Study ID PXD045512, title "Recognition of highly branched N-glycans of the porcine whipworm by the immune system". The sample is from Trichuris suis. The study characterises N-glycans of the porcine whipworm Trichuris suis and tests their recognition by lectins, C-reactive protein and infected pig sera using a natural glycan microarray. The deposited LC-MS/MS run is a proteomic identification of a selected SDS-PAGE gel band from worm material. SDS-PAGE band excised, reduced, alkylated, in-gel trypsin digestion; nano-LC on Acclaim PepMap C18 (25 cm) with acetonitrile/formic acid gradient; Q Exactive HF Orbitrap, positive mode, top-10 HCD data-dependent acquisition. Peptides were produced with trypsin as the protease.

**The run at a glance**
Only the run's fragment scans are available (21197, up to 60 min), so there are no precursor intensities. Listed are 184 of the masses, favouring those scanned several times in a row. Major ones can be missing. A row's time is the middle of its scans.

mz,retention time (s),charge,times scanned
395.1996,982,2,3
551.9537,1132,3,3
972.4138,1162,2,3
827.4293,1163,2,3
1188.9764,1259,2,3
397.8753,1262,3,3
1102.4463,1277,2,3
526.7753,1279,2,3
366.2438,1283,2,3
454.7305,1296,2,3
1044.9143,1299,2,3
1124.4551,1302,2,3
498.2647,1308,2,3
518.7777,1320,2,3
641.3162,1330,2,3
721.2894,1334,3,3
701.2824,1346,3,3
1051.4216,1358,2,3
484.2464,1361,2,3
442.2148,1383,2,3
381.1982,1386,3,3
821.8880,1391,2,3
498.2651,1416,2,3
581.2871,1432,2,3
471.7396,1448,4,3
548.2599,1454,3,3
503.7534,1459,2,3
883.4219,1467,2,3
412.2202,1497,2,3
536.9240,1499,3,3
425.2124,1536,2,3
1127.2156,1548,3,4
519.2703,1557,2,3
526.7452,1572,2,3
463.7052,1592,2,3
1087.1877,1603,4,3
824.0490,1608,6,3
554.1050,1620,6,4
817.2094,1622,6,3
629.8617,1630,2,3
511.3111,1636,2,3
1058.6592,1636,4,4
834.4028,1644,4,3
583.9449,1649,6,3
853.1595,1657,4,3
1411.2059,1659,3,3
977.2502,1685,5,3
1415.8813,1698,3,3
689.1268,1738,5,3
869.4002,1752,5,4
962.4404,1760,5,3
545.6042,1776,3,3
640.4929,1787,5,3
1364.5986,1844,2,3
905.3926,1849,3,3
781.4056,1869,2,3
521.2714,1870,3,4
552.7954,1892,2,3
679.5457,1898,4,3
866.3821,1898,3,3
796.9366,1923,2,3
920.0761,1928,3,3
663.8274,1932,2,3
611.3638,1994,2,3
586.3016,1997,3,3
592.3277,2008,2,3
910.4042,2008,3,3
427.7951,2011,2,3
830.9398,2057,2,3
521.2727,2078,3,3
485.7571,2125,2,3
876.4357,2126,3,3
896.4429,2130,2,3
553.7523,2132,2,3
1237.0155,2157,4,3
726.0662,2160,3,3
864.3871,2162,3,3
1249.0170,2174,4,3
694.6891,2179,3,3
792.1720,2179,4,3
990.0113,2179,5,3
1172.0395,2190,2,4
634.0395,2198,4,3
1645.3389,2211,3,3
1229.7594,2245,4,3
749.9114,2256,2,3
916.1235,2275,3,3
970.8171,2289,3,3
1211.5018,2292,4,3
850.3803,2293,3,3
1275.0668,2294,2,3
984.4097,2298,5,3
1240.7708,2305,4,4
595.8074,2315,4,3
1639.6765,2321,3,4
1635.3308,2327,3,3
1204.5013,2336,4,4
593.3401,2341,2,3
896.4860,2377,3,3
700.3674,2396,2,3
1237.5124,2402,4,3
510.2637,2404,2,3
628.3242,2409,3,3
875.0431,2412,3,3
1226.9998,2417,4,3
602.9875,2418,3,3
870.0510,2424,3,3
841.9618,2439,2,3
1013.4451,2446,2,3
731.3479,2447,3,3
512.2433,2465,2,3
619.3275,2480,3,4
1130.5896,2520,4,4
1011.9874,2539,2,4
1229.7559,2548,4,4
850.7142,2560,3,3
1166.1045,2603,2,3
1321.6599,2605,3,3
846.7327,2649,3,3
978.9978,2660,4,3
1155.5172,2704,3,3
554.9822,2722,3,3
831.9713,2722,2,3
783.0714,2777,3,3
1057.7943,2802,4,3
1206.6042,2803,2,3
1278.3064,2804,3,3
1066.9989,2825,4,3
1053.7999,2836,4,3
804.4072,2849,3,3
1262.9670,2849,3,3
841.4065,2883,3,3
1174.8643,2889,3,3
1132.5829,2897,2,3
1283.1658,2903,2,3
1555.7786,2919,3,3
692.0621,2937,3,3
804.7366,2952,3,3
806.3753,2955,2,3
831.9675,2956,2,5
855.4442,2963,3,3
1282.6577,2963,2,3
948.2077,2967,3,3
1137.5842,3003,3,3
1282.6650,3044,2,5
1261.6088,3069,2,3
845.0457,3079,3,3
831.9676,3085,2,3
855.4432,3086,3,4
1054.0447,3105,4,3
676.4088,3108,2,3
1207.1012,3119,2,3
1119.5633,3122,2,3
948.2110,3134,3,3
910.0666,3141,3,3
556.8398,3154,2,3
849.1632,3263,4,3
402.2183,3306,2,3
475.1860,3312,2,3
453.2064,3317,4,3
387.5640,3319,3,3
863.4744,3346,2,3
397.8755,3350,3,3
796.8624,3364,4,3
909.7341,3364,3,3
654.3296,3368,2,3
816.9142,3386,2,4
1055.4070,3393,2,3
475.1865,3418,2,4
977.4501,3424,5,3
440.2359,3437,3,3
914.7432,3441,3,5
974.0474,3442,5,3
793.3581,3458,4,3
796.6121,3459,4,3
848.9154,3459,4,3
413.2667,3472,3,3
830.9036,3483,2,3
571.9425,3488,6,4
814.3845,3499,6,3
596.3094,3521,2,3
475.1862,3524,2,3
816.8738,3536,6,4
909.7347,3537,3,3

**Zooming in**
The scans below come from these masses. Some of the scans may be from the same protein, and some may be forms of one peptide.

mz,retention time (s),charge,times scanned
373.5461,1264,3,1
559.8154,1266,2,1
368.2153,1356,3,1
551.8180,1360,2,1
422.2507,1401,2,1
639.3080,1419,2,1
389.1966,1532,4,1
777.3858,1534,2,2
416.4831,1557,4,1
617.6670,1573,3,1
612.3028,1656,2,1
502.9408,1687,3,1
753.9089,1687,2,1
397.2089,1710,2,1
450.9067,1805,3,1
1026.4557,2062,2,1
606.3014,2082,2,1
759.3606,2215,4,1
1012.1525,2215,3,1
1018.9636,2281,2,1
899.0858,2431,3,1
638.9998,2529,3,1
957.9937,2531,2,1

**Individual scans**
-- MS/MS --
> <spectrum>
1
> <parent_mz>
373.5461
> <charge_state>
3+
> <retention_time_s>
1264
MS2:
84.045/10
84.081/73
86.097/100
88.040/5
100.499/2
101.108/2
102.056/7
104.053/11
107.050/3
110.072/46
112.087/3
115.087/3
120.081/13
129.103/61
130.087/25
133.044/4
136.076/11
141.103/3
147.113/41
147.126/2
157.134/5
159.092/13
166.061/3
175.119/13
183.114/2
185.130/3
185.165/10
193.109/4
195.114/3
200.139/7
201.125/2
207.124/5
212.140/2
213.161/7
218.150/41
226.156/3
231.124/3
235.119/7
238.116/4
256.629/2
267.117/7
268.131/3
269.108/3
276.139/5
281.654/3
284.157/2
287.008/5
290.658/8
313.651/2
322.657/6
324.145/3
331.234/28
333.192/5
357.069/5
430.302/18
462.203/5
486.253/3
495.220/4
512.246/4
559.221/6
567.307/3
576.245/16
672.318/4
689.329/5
Putative IDs:
1. M(+15.99)KGENIVIAK (prob. 99%)
Interpreted peaks: immonium E-H2O 84.045, immonium K-NH3 84.081, immonium L/I 86.097, immonium K 101.108, immonium E 102.056, immonium M 104.053, y1-H2O 129.103, y1-NH3 130.087, y1 147.113, int. IA-CO 157.134, int. IA 185.130, int. IV-CO 185.165, y2-H2O 200.139, y2-NH3 201.125, b2-CH4SO 212.140, int. IV 213.161, y2 218.150, b2 276.139, y3 331.234, y4 430.302, b4 462.203, b5-CH4SO 512.246, b5-NH3 559.221, b5 576.245, b6 689.329

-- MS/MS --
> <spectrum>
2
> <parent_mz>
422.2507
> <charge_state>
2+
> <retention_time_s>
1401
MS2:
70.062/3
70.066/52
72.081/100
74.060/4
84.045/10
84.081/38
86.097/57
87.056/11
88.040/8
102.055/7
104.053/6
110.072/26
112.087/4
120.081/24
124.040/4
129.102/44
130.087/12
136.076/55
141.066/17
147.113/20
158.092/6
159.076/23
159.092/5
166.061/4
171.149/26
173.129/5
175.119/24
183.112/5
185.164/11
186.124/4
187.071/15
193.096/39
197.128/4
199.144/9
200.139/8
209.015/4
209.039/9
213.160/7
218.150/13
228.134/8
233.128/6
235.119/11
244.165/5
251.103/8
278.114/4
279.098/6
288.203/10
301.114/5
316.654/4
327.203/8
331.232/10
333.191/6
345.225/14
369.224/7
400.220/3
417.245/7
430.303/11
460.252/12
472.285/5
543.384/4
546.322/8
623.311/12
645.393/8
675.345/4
Against scan 1, the neutral mass is about 275.13 Da lighter. The peaks in common include that scan's y1, y2, y3 and y4. Shifted by that mass: that scan's b4 to 187.071 (b2 here), b5 to 301.114 (b3 here).
Putative IDs:
1. GENIVIAK (prob. 99%)
Interpreted peaks: immonium V 72.081, immonium E-H2O 84.045, immonium K-NH3 84.081, immonium L/I 86.097, immonium N 87.056, immonium E 102.055, y1-H2O 129.102, y1-NH3 130.087, y1 147.113, a2 159.076, b2 187.071, y2-H2O 200.139, y2 218.150, b3 301.114, int. NIV 327.203, y3 331.232, y4 430.303, y5 543.384

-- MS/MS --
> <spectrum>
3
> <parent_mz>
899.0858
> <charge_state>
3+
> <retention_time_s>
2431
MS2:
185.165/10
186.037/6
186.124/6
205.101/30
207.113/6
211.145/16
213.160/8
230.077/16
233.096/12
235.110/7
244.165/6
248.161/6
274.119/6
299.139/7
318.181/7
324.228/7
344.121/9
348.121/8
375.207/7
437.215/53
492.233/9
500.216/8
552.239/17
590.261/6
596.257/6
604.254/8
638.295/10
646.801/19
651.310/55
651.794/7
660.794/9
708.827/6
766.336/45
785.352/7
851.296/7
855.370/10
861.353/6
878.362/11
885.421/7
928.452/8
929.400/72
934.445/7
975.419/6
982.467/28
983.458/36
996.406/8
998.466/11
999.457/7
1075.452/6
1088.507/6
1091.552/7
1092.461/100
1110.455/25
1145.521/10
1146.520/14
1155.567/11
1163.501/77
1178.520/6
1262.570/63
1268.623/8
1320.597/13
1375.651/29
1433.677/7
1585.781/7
Putative IDs:
1. TMDNSDGFKNPLIVAYYDVDFDR (prob. 99%)
Interpreted peaks: int. IV-CO 185.165, a2 205.101, int. AY-CO 207.113, int. PL 211.145, int. IV 213.160, int. DN 230.077, b2 233.096, int. AY 235.110, int. PLI 324.228, b3 348.121, y3 437.215, y4 552.239, b11^2+ 604.254, y5 651.310, b12-H2O^2+ 651.794, b12^2+ 660.794, b13-NH3^2+ 708.827, y6 766.336, b8-NH3 851.296, y7 929.400, b9 996.406, y8-NH3 1075.452, y8 1092.461, b10 1110.455, y9 1163.501, y10 1262.570, b12 1320.597, y11 1375.651, b13 1433.677, y13 1585.781

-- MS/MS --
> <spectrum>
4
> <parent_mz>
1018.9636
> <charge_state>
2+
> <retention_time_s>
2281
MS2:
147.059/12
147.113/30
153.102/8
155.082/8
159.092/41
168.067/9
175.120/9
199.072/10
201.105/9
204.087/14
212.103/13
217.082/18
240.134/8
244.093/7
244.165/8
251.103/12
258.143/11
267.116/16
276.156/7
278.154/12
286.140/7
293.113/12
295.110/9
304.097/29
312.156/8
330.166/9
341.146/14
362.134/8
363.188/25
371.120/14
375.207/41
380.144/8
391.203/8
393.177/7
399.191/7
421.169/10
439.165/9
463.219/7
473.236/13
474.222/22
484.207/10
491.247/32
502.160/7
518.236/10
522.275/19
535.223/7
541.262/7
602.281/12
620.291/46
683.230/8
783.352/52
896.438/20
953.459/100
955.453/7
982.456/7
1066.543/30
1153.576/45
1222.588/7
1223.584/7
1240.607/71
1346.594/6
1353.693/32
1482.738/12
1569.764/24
Putative IDs:
1. GDMYSELSSLGLYEQSEK with an M+1 precursor (prob. 99%)
Interpreted peaks: y1 147.113, int. SE-H2O 199.072, int. SE 217.082, int. YS 251.103, y2-H2O 258.143, int. MY-CO 267.116, y2 276.156, int. YE 293.113, int. MY 295.110, b3 304.097, int. SEL-H2O 312.156, int. SEL 330.166, int. YSE-H2O 362.134, y3 363.188, int. YSE 380.144, int. YEQ 421.169, int. GLYE 463.219, y4-H2O 473.236, y4-NH3 474.222, y4 491.247, y5-H2O 602.281, y5 620.291, b6 683.230, y6 783.352, y7 896.438, y8 953.459, y9 1066.543, y10 1153.576, y11-H2O 1222.588, y11-NH3 1223.584, y11 1240.607, y12 1353.693, y13 1482.738, y14 1569.764

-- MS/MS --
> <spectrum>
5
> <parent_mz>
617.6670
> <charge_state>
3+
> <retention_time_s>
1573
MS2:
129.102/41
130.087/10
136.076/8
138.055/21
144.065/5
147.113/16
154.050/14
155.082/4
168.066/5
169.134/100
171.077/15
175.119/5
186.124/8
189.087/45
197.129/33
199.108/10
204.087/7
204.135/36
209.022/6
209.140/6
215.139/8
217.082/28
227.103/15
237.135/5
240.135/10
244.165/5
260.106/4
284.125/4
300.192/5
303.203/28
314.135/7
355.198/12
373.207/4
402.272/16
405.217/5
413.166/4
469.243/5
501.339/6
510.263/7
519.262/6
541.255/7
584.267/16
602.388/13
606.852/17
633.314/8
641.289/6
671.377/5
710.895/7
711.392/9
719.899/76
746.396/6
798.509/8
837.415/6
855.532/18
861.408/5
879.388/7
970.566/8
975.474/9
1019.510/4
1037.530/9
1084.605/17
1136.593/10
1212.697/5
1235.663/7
Putative IDs:
1. SEPVPEKNDGPVTVVVGK (prob. 99%)
Interpreted peaks: y1-H2O 129.102, y1-NH3 130.087, y1 147.113, int. GP 155.082, int. PV-CO 169.134, y2-H2O 186.124, a2 189.087, int. PV 197.129, int. EP-CO 199.108, y2 204.135, b2 217.082, int. EP 227.103, int. VTV 300.192, y3 303.203, b3 314.135, int. PEK 355.198, y4 402.272, int. PEKN 469.243, y5 501.339, int. PEKND 584.267, y6 602.388, y12^2+ 606.852, int. PEKNDG 641.289, y13^2+ 671.377, y14-H2O^2+ 710.895, y14-NH3^2+ 711.392, y14^2+ 719.899, y8 798.509, y9 855.532, y10 970.566, y11 1084.605, y12 1212.697

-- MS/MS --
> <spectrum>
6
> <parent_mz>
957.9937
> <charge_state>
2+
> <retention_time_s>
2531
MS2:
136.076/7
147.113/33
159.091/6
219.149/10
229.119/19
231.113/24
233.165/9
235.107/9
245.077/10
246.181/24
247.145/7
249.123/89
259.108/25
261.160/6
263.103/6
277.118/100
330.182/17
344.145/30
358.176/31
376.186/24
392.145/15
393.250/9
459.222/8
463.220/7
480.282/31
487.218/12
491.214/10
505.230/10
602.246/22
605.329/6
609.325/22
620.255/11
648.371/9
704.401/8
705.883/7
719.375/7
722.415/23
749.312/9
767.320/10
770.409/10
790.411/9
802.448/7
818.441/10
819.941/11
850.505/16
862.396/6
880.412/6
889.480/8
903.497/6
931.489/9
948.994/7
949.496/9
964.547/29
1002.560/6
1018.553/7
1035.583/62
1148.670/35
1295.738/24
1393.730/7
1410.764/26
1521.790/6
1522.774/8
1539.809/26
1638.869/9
Putative IDs:
1. EFVEDFLANKLESFVK (prob. 99%)
Interpreted peaks: y1 147.113, int. FV-CO 219.149, int. VE 229.119, int. FL-CO 233.165, int. SF 235.107, int. ED 245.077, y2 246.181, int. FV 247.145, a2 249.123, b2-H2O 259.108, int. FL 261.160, int. DF 263.103, b2 277.118, int. VED 344.145, b3-H2O 358.176, b3 376.186, int. EDF 392.145, y3 393.250, int. ESFV 463.220, y4 480.282, b4-H2O 487.218, int. FVED 491.214, b4 505.230, b5-H2O 602.246, y5 609.325, b5 620.255, y11^2+ 648.371, y6-H2O 704.401, y12^2+ 705.883, y6 722.415, b6-H2O 749.312, b6 767.320, y13^2+ 770.409, y14^2+ 819.941, y7 850.505, b7-H2O 862.396, b7 880.412, precursor-H2O^2+ 948.994, precursor-H2O^2+ 13C 949.496, y8 964.547, y9-NH3 1018.553, y9 1035.583, y10 1148.670, y11 1295.738, y12-NH3 1393.730, y12 1410.764, y13-H2O 1521.790, y13-NH3 1522.774, y13 1539.809, y14 1638.869

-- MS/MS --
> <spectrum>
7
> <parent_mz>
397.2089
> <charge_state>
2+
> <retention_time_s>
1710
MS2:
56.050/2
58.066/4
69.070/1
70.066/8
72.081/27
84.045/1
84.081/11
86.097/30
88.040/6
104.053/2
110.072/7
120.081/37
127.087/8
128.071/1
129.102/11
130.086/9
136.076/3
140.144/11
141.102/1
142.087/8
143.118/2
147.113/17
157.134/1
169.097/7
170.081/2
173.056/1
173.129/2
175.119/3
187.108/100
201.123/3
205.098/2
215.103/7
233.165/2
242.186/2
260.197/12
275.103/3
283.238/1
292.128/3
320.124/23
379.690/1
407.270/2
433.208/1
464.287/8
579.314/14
Putative IDs:
1. DVDGFIK (prob. 85%)
2. something unlisted (prob. 15%)
Interpreted peaks: immonium V 72.081, immonium K-NH3 84.081, immonium L/I 86.097, a1 88.040, immonium F 120.081, y1-H2O 129.102, y1-NH3 130.086, y1 147.113, int. DG 173.056, a2 187.108, int. GF 205.098, b2 215.103, y2-H2O 242.186, y2 260.197, int. DGF 320.124, y3 407.270, int. DGFI 433.208, y4 464.287, y5 579.314

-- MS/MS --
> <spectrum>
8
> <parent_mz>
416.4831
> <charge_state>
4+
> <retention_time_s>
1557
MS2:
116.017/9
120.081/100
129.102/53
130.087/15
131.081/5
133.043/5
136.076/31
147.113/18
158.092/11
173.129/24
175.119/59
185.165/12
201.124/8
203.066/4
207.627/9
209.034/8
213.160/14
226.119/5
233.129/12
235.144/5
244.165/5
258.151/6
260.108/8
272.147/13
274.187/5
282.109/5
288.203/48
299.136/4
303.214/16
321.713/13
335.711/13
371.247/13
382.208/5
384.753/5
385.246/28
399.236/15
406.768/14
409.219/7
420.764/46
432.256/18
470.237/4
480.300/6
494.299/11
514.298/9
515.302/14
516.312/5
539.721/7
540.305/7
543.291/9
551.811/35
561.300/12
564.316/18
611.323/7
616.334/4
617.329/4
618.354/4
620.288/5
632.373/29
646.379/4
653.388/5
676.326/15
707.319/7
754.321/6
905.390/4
Putative IDs:
1. RRPFIVAFDEEKR (prob. 99%)
Interpreted peaks: immonium F 120.081, y1-NH3 158.092, y1 175.119, int. IV-CO 185.165, y3-H2O^2+ 207.627, int. IV 213.160, y4-H2O^2+ 272.147, y2 303.214, b5^2+ 335.711, b6^2+ 385.246, b7^2+ 420.764, y3 432.256, b8^2+ 494.299, b4-NH3 540.305, y4-H2O 543.291, b9^2+ 551.811, y4 561.300, b10^2+ 616.334, b5-NH3 653.388, y5 676.326

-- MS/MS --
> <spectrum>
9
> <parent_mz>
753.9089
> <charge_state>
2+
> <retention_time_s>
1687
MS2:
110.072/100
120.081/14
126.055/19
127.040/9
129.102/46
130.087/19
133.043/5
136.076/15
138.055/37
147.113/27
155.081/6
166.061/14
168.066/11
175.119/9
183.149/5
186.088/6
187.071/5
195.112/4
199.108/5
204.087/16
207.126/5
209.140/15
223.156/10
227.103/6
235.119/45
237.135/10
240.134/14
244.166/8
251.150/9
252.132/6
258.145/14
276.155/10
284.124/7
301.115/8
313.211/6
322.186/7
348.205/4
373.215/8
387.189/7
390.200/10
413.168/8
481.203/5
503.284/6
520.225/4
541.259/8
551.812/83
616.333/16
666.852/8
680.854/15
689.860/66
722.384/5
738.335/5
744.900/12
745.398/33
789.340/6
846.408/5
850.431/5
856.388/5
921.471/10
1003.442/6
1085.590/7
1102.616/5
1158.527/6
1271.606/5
Compared with scan 8, this peptide measures about 156.10 Da lighter. Recurring here: that scan's b9^2+ and b10^2+. Shifted by that mass: scan 8's y2 to 147.113 (y1 here), y3 to 276.155 (y2 here), y5 to 520.225 (y4 here).
Putative IDs:
1. RRPFIVAFDEEK (prob. 99%)
Interpreted peaks: immonium F 120.081, y1-H2O 129.102, y1-NH3 130.087, y1 147.113, y2-H2O 258.145, y2 276.155, b2 313.211, y3-H2O 387.189, y4 520.225, b9^2+ 551.812, b10^2+ 616.333, y11-H2O^2+ 666.852, b11^2+ 680.854, y6 738.335, precursor-H2O^2+ 744.900, precursor-NH3^2+ 745.398, b9-NH3 1085.590, b9 1102.616

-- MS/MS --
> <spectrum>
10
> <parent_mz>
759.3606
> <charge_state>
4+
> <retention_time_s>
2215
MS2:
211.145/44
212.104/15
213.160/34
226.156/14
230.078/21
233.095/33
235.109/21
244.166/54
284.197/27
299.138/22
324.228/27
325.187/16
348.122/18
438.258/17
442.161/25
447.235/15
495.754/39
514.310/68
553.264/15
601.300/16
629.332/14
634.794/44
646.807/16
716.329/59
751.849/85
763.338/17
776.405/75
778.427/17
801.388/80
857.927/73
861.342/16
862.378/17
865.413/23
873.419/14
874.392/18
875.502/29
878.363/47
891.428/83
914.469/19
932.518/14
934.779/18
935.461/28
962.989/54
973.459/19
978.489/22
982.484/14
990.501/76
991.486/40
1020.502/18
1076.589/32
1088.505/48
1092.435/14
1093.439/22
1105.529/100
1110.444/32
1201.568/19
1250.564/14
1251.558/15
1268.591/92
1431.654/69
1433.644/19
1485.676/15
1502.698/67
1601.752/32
Against scan 3, the neutral mass is about 339.18 Da heavier. Recurring here: scan 3's b2, b3 and b10. Moved by the same mass: scan 3's y3 to 776.405 (y6 here), y4 to 891.428 (y7 here), y5 to 990.501 (y8 here), y6 to 1105.529 (y9 here), y7 to 1268.591 (y10 here).
Putative IDs:
1. TMDNSDGFKNPLIVAYYDVDFDRNPK (prob. 99%)
Interpreted peaks: int. PL 211.145, int. NP 212.104, int. IV 213.160, y2-H2O 226.156, int. DN 230.078, b2 233.095, int. AY 235.109, y2 244.166, int. IVA 284.197, int. PLI 324.228, int. NPL 325.187, b3 348.122, int. YYD 442.161, int. GFKN 447.235, y8^2+ 495.754, y4 514.310, y9^2+ 553.264, y5 629.332, y10^2+ 634.794, y11^2+ 716.329, y12^2+ 751.849, y6 776.405, y13^2+ 801.388, y14^2+ 857.927, y7-H2O 873.419, y7 891.428, y15^2+ 914.469, y24^3+ 934.779, y16^2+ 962.989, y8 990.501, y9-NH3 1088.505, b10-H2O 1092.435, b10-NH3 1093.439, y9 1105.529, b10 1110.444, y10-H2O 1250.564, y10-NH3 1251.558, y10 1268.591, y11 1431.654, y12-NH3 1485.676, y12 1502.698, y13 1601.752

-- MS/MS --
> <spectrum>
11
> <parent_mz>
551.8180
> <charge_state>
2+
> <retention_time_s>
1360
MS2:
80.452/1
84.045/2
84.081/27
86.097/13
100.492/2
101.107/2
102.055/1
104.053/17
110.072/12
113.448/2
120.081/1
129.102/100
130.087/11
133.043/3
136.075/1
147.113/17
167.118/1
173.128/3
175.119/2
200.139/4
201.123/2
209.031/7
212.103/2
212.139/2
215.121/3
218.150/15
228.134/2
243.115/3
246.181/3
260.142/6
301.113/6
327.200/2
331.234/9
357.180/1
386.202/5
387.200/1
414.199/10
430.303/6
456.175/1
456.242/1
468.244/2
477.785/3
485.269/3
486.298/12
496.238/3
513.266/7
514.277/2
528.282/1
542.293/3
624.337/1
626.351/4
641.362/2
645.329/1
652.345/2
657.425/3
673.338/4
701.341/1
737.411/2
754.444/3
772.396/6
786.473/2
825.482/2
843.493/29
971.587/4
Compared with scan 1, the neutral mass is about 16.00 Da lighter. Recurring here: that scan's y1, y2, y3 and y4. Shifted by that mass: scan 1's b2 to 260.142, b6 to 673.338.
Putative IDs:
1. MKGENIVIAK (prob. 99%)
Interpreted peaks: immonium E-H2O 84.045, immonium K-NH3 84.081, immonium L/I 86.097, immonium K 101.107, immonium E 102.055, immonium M 104.053, y1-H2O 129.102, y1-NH3 130.087, y1 147.113, y2-H2O 200.139, y2-NH3 201.123, y2 218.150, b2-NH3 243.115, b2 260.142, int. GEN 301.113, int. NIV 327.200, y3 331.234, int. ENI 357.180, int. GENI 414.199, y4 430.303, int. ENIV 456.242, y9-NH3^2+ 477.785, y9^2+ 486.298, y6 657.425, b6 673.338, b7 772.396, y7 786.473, y8-H2O 825.482, y8 843.493, y9 971.587

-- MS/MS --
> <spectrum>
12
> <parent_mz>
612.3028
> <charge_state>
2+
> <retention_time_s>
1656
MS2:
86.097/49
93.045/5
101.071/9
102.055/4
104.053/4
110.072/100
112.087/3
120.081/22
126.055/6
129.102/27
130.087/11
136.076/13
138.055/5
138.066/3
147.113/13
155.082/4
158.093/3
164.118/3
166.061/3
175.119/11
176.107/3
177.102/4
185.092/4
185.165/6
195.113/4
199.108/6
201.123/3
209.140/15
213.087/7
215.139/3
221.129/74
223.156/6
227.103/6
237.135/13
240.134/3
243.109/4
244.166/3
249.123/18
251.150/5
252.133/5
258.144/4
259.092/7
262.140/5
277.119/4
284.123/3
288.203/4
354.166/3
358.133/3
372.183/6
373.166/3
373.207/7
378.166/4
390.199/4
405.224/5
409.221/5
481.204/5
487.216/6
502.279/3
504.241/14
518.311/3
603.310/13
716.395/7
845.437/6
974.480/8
Putative IDs:
1. TFEEIVNQDK with an M+1 precursor (prob. 99%)
Interpreted peaks: immonium L/I 86.097, immonium Q 101.071, immonium E 102.055, immonium F 120.081, y1-H2O 129.102, y1-NH3 130.087, y1 147.113, a2 221.129, int. NQ 243.109, b2 249.123, int. EE 259.092, y2 262.140, int. FE 277.119, int. NQD 358.133, b3 378.166, y3 390.199, y4-NH3 487.216, y4 504.241, y5 603.310, y6 716.395, y7 845.437, y8 974.480

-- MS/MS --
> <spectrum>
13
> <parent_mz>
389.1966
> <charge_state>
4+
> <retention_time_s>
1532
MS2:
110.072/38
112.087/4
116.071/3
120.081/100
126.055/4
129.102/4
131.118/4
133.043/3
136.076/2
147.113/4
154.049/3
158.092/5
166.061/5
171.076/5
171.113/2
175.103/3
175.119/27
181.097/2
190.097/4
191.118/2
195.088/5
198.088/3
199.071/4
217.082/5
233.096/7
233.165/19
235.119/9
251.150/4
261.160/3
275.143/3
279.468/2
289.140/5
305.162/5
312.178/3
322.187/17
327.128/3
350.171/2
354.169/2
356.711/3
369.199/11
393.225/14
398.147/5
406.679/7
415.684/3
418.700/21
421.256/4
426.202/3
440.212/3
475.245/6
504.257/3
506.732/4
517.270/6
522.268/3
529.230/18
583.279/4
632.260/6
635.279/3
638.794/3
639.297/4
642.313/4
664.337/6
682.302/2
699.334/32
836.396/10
Putative IDs:
1. FLQSEIHGLC(+57.02)GHR (prob. 99%)
Interpreted peaks: immonium H 110.072, immonium R-NH3 112.087, immonium F 120.081, immonium C(cam) 133.043, y1-NH3 158.092, int. GL 171.113, y1 175.119, int. HG 195.088, int. SE-H2O 199.071, int. SE 217.082, a2 233.165, int. IH 251.150, b2 261.160, y7^3+ 279.468, y2 312.178, y6^2+ 350.171, y3 369.199, y7^2+ 418.700, int. IHGL 421.256, y8^2+ 475.245, y4 529.230, y10^2+ 583.279, y11-NH3^2+ 638.794, y11-NH3^2+ 13C 639.297, y5 642.313, y6-NH3 682.302, y6 699.334, y7 836.396

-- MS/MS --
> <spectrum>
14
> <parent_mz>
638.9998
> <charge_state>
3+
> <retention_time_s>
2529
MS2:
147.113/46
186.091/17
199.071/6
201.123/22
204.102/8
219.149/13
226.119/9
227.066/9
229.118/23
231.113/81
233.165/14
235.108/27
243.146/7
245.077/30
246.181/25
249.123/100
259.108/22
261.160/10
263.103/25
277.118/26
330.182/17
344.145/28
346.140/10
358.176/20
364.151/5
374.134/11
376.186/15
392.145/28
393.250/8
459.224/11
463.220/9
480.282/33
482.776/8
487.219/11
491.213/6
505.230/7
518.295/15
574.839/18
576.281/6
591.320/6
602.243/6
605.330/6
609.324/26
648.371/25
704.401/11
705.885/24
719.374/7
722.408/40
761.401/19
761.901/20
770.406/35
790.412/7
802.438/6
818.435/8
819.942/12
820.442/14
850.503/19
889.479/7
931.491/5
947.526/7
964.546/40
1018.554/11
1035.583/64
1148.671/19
Same neutral mass as scan 6, at another charge and at about the same time. Recurring here: scan 6's y7, y8, y9, y10, y11^2+, y12^2+, y13^2+ and y14^2+.
Putative IDs:
1. EFVEDFLANKLESFVK (prob. 99%)
Interpreted peaks: y1 147.113, int. VE-CO 201.123, int. ED-H2O 227.066, int. VE 229.118, int. FL-CO 233.165, int. SF 235.108, int. NK 243.146, int. ED 245.077, y2 246.181, a2 249.123, b2-H2O 259.108, int. FL 261.160, int. DF 263.103, b2 277.118, int. VED 344.145, int. ESF-H2O 346.140, b3-H2O 358.176, int. ESF 364.151, int. EDF-H2O 374.134, b3 376.186, int. EDF 392.145, y3 393.250, int. ESFV 463.220, y4 480.282, y8^2+ 482.776, b4-H2O 487.219, int. FVED 491.213, b4 505.230, y9^2+ 518.295, y10^2+ 574.839, y5-H2O 591.320, b5-H2O 602.243, y5 609.324, y11^2+ 648.371, y6-H2O 704.401, y12^2+ 705.885, y6 722.408, y13-H2O^2+ 761.401, y13-H2O^2+ 13C 761.901, y13^2+ 770.406, y14^2+ 819.942, y14^2+ 13C 820.442, y7 850.503, y8-NH3 947.526, y8 964.546, y9-NH3 1018.554, y9 1035.583, y10 1148.671

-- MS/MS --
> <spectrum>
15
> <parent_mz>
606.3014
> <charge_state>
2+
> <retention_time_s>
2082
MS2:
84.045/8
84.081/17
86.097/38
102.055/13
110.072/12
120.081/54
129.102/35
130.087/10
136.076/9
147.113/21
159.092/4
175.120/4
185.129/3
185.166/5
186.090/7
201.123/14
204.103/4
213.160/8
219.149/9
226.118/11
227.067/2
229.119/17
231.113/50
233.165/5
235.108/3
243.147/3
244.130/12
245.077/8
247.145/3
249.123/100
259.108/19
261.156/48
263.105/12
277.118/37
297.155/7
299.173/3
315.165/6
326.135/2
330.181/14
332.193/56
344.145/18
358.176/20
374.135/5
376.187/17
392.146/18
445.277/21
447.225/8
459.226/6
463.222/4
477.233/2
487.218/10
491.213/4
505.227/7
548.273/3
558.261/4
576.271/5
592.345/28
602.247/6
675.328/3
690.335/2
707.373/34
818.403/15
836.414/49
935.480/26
Against scan 6, this peptide measures about 703.38 Da lighter. Recurring here: that scan's b2, b3, b4 and y1. Moved by the same mass: scan 6's y8 to 261.156 (y2 here), y9 to 332.193 (y3 here), y10 to 445.277 (y4 here), y11 to 592.345 (y5 here), y12 to 707.373 (y6 here).
Putative IDs:
1. EFVEDFLANK (prob. 99%)
Interpreted peaks: immonium E-H2O 84.045, immonium K-NH3 84.081, immonium L/I 86.097, a1 102.055, immonium F 120.081, y1-H2O 129.102, y1-NH3 130.087, y1 147.113, int. LA 185.129, int. VE-CO 201.123, int. FV-CO 219.149, int. ED-H2O 227.067, int. VE 229.119, int. DF-CO 235.108, y2-H2O 243.147, y2-NH3 244.130, int. ED 245.077, int. FV 247.145, a2 249.123, b2-H2O 259.108, y2 261.156, int. DF 263.105, b2 277.118, int. LAN 299.173, y3-NH3 315.165, int. VED-H2O 326.135, y3 332.193, int. VED 344.145, b3-H2O 358.176, int. EDF-H2O 374.135, b3 376.187, int. EDF 392.146, y4 445.277, int. DFLA 447.225, a4 477.233, b4-H2O 487.218, int. FVED 491.213, b4 505.227, y5 592.345, b5-H2O 602.247, y6 707.373, y7-H2O 818.403, y7 836.414, y8 935.480

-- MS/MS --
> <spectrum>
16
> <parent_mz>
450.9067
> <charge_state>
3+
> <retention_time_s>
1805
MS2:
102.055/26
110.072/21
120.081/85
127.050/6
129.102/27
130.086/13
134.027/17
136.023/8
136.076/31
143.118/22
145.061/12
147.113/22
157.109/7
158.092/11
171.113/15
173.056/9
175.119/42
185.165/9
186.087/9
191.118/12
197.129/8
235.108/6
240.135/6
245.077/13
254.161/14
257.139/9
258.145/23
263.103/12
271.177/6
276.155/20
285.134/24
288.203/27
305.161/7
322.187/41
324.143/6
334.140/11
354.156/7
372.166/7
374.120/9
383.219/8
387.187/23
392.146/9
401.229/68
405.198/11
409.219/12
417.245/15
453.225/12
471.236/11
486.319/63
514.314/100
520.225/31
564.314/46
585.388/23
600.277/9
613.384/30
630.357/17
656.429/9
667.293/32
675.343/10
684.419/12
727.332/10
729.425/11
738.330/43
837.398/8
Relative to scan 9, this peptide measures about 156.10 Da lighter. Shared peaks include scan 9's y1, y2, y4 and y6.
Putative IDs:
1. RPFIVAFDEEK (prob. 99%)
Interpreted peaks: immonium E 102.055, immonium F 120.081, y1-H2O 129.102, y1-NH3 130.086, int. VA-CO 143.118, y1 147.113, int. VA 171.113, int. FD-CO 235.108, int. DE 245.077, b2 254.161, y2-H2O 258.145, int. FD 263.103, y2 276.155, int. AFD 334.140, int. DEE 374.120, b3-H2O 383.219, y3-H2O 387.187, int. FDE 392.146, b3 401.229, y3 405.198, a4 486.319, b4 514.314, y4 520.225, a5 585.388, b5 613.384, y5 667.293, b6 684.419, y6 738.330, y7 837.398

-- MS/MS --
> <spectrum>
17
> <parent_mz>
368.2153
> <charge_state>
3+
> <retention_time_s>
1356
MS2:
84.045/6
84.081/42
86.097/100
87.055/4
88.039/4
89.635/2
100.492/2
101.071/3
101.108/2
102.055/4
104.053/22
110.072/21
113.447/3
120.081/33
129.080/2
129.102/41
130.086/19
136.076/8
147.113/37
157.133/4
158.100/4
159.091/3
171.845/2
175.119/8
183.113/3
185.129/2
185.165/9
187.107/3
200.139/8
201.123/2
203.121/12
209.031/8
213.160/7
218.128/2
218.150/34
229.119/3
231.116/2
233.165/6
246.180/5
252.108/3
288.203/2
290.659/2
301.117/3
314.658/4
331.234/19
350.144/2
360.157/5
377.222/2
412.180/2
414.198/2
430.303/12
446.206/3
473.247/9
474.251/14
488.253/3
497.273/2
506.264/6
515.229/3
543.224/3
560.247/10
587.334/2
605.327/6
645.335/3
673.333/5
Same neutral mass as scan 11, in a different charge state and at about the same time. The peaks in common include that scan's b6, y1, y2, y3 and y4.
Putative IDs:
1. MKGENIVIAK (prob. 99%)
Interpreted peaks: immonium E-H2O 84.045, immonium K-NH3 84.081, immonium L/I 86.097, immonium N 87.055, immonium K 101.108, immonium E 102.055, immonium M 104.053, y1-H2O 129.102, y1-NH3 130.086, y1 147.113, int. IA-CO 157.133, int. IA 185.129, int. IV-CO 185.165, y2-H2O 200.139, y2-NH3 201.123, int. IV 213.160, y2 218.150, y3 331.234, int. GENI 414.198, y4 430.303, b4 446.206, b5-NH3 543.224, b5 560.247, a6 645.335, b6 673.333

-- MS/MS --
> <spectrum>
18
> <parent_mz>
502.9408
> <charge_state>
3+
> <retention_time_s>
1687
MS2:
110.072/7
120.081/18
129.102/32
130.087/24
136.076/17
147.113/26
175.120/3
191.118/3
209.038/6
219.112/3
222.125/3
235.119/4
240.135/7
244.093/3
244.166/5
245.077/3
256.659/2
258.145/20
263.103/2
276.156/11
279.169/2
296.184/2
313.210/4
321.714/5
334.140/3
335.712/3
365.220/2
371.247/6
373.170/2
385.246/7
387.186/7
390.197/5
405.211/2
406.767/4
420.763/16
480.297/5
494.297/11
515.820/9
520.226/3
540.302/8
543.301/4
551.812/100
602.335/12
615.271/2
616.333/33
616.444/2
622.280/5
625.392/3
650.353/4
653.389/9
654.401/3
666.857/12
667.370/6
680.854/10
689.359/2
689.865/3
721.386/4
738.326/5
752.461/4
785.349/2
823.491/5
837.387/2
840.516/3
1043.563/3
The same neutral mass as scan 9, in a different charge state and at about the same time. The peaks in common include scan 9's b2, b9^2+, b10^2+, b11^2+, y1, y2, y4 and y6.
Putative IDs:
1. RRPFIVAFDEEK (prob. 99%)
Interpreted peaks: immonium F 120.081, y1-H2O 129.102, y1-NH3 130.087, y1 147.113, int. AF-CO 191.118, int. AF 219.112, int. DE 245.077, y2-H2O 258.145, int. FD 263.103, y2 276.156, b4^2+ 279.169, b2-NH3 296.184, b2 313.210, int. AFD 334.140, b5^2+ 335.712, b6^2+ 385.246, y3-H2O 387.186, b7^2+ 420.763, b8^2+ 494.297, y4 520.226, b4-NH3 540.302, b9-NH3^2+ 543.301, b9^2+ 551.812, b10^2+ 616.333, b5-NH3 653.389, y11-H2O^2+ 666.857, b11^2+ 680.854, y6 738.326, b6-NH3 752.461, b7-NH3 823.491, b7 840.516

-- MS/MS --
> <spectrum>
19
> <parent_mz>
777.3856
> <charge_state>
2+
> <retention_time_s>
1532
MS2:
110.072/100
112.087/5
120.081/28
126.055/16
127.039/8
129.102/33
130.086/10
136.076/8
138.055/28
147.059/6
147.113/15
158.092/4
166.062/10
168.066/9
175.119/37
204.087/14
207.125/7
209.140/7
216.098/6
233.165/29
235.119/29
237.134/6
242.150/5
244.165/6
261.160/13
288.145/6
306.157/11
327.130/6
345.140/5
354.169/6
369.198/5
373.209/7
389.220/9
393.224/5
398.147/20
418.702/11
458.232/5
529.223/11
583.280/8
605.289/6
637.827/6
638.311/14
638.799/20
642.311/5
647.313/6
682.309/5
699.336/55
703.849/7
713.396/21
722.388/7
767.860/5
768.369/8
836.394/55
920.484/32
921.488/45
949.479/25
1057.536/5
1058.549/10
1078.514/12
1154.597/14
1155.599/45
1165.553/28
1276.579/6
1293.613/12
The same neutral mass as scan 13, in a different charge state and at about the same time. Shared peaks include that scan's y1, y3, y4, y5, y6, y7, y7^2+ and y10^2+.
Putative IDs:
1. FLQSEIHGLC(+57.02)GHR (prob. 99%)
Interpreted peaks: immonium H 110.072, immonium R-NH3 112.087, immonium F 120.081, y1-NH3 158.092, y1 175.119, int. QS 216.098, a2 233.165, int. LQ 242.150, b2 261.160, int. QSE-H2O 327.130, int. QSE 345.140, y3 369.198, b3 389.220, y7^2+ 418.702, b4-H2O 458.232, y4 529.223, y10^2+ 583.280, b5 605.289, y11-H2O^2+ 638.311, y11-NH3^2+ 638.799, y5 642.311, y11^2+ 647.313, y6-NH3 682.309, y6 699.336, y12^2+ 703.849, precursor-H2O^2+ 768.369, y7 836.394, y8 949.479, y9 1078.514, y10 1165.553, y11-NH3 1276.579, y11 1293.613

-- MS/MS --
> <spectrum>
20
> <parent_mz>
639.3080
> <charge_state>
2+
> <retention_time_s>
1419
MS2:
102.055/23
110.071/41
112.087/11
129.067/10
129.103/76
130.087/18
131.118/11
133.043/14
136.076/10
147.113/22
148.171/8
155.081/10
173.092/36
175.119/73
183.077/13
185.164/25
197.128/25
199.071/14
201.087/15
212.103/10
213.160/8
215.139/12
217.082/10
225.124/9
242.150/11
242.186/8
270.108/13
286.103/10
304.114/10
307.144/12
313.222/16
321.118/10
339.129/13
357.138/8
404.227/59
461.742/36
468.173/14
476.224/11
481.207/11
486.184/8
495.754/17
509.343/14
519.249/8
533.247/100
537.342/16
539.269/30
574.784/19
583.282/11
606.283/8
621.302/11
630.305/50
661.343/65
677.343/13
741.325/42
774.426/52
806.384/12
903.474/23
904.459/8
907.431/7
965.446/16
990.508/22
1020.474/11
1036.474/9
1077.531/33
Putative IDs:
1. EASSELKGWDR (prob. 99%)
Interpreted peaks: a1 102.055, immonium R-NH3 112.087, a2 173.092, y1 175.119, b2-H2O 183.077, int. SE-H2O 199.071, b2 201.087, int. SE 217.082, int. LK 242.186, b3-H2O 270.108, int. SSE-H2O 286.103, int. SSE 304.114, b4-H2O 357.138, y3 476.224, b5-H2O 486.184, y8^2+ 495.754, y4 533.247, y9^2+ 539.269, y10^2+ 574.784, precursor-H2O^2+ 630.305, y5 661.343, y6 774.426, y7 903.474, y8 990.508, y9 1077.531

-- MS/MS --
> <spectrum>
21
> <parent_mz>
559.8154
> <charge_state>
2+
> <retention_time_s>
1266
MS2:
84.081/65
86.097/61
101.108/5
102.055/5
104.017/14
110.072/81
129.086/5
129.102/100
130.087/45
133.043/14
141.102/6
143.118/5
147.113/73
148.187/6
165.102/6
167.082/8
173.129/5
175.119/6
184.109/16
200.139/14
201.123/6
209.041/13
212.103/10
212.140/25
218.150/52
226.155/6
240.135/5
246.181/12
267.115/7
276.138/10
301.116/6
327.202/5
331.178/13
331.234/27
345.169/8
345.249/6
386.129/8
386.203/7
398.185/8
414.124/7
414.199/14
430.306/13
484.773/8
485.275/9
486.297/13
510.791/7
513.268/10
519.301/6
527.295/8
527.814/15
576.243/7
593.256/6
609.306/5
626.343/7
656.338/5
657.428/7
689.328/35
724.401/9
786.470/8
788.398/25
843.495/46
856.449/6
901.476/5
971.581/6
The same neutral mass as scan 1, in a different charge state and at about the same time. Shared peaks include that scan's b2, b5, b6, y1, y2, y3 and y4.
Putative IDs:
1. M(+15.99)KGENIVIAK (prob. 99%)
Interpreted peaks: immonium K-NH3 84.081, immonium L/I 86.097, immonium K 101.108, immonium E 102.055, y1-H2O 129.102, y1-NH3 130.087, y1 147.113, y2-H2O 200.139, y2-NH3 201.123, b2-CH4SO 212.140, y2 218.150, b2 276.138, int. GEN 301.116, int. NIV 327.202, y3 331.234, b6^2+ 345.169, int. GENI 414.199, y4 430.306, y9^2+ 486.297, precursor-CH4SO^2+ 527.814, b5 576.243, y6 657.428, b6 689.328, b7-CH4SO 724.401, y7 786.470, b7 788.398, y8 843.495, b8 901.476, y9 971.581

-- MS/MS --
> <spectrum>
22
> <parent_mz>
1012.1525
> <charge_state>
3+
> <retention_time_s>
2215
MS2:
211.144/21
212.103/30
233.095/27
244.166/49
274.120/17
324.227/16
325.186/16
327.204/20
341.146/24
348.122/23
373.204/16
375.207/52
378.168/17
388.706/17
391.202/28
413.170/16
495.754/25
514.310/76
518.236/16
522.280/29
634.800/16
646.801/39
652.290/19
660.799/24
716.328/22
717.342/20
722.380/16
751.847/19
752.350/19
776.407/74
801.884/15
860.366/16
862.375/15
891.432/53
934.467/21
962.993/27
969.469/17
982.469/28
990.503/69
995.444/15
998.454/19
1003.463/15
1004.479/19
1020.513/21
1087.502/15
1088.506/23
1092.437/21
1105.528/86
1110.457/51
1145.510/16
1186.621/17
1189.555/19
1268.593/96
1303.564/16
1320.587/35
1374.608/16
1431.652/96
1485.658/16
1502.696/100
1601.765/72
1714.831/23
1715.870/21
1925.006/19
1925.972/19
Same neutral mass as scan 10, in a different charge state and at about the same time. Shared peaks include scan 10's y10, y10^2+, y11, y11^2+, y12, y12^2+, y13 and y16^2+.
Putative IDs:
1. TMDNSDGFKNPLIVAYYDVDFDRNPK (prob. 90%)
Interpreted peaks: int. PL 211.144, int. NP 212.103, b2 233.095, y2 244.166, int. PLI 324.227, int. NPL 325.186, b3 348.122, int. YDV 378.168, y6^2+ 388.706, y8^2+ 495.754, y4 514.310, y10^2+ 634.800, b12-NH3^2+ 652.290, b12^2+ 660.799, y11^2+ 716.328, b13^2+ 717.342, y12^2+ 751.847, y12^2+ 13C 752.350, y6 776.407, y7 891.432, y16^2+ 962.993, y8 990.503, y9-NH3 1088.506, b10-H2O 1092.437, y9 1105.528, b10 1110.457, y10 1268.593, b12-NH3 1303.564, b12 1320.587, y11 1431.652, y12-NH3 1485.658, y12 1502.696, y13 1601.765, y14 1714.831

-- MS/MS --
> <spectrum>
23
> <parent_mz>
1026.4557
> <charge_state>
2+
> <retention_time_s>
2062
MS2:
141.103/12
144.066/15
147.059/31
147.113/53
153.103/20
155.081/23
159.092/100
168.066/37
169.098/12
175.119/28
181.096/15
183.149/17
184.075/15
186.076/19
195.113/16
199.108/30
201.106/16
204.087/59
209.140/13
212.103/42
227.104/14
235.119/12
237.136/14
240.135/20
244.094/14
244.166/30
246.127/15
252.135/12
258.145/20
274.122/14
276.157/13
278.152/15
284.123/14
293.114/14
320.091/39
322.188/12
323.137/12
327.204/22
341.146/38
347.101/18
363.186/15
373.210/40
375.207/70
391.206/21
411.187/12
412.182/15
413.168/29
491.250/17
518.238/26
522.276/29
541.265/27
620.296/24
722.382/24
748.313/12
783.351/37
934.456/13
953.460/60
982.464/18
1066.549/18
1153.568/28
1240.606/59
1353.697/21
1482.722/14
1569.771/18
Putative IDs:
1. GDM(+15.99)YSELSSLGLYEQSEK (prob. 99%)
Interpreted peaks: y1 147.113, y2-H2O 258.145, y2 276.157, b3 320.091, y3 363.186, y4 491.250, y5 620.296, b7-CH4SO 748.313, y6 783.351, y8 953.460, y9 1066.549, y10 1153.568, y11 1240.606, y12 1353.697, y13 1482.722, y14 1569.771

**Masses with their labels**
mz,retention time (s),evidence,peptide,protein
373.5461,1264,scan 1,M(+15.99)KGENIVIAK,Protein disulfide-isomerase (A0A085NG06)
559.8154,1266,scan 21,M(+15.99)KGENIVIAK,Protein disulfide-isomerase (A0A085NG06)
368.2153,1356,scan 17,MKGENIVIAK,Protein disulfide-isomerase (A0A085NG06)
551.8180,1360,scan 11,MKGENIVIAK,Protein disulfide-isomerase (A0A085NG06)
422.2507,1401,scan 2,GENIVIAK,Protein disulfide-isomerase (A0A085NG06)
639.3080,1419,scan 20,EASSELKGWDR,Protein disulfide-isomerase (A0A085NG06)
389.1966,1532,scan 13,FLQSEIHGLC(+57.02)GHR,Protein disulfide-isomerase (A0A085NG06)
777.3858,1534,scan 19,FLQSEIHGLC(+57.02)GHR,Protein disulfide-isomerase (A0A085NG06)
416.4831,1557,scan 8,RRPFIVAFDEEKR,Protein disulfide-isomerase (A0A085NG06)
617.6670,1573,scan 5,SEPVPEKNDGPVTVVVGK,Protein disulfide-isomerase (A0A085NG06)
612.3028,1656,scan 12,TFEEIVNQDK with an M+1 precursor,Protein disulfide-isomerase (A0A085NG06)
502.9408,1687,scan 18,RRPFIVAFDEEK,Protein disulfide-isomerase (A0A085NG06)
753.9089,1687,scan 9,RRPFIVAFDEEK,Protein disulfide-isomerase (A0A085NG06)
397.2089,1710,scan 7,DVDGFIK,Protein disulfide-isomerase (A0A085NG06)
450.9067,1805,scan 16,RPFIVAFDEEK,Protein disulfide-isomerase (A0A085NG06)
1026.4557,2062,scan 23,GDM(+15.99)YSELSSLGLYEQSEK,Protein disulfide-isomerase (A0A085NG06)
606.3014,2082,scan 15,EFVEDFLANK,Protein disulfide-isomerase (A0A085NG06)
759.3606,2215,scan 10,TMDNSDGFKNPLIVAYYDVDFDRNPK,Protein disulfide-isomerase (A0A085NG06)
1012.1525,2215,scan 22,TMDNSDGFKNPLIVAYYDVDFDRNPK,Protein disulfide-isomerase (A0A085NG06)
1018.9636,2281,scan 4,GDMYSELSSLGLYEQSEK with an M+1 precursor,Protein disulfide-isomerase (A0A085NG06)
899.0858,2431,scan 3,TMDNSDGFKNPLIVAYYDVDFDR,Protein disulfide-isomerase (A0A085NG06)
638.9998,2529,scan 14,EFVEDFLANKLESFVK,Protein disulfide-isomerase (A0A085NG06)
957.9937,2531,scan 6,EFVEDFLANKLESFVK,Protein disulfide-isomerase (A0A085NG06)

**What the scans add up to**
- Scans 1, 2, 3, 4, 5, 6, 7, 8, 9, 10, 11, 12, 13, 14, 15, 16, 17, 18, 19, 20, 21, 22 and 23: 15 peptides of Protein disulfide-isomerase (M513_04105, A0A085NG06). These scans cover residues 224-262, 290-320, 335-378, 406-415, 454-460 and 465-475 of its 484 residues.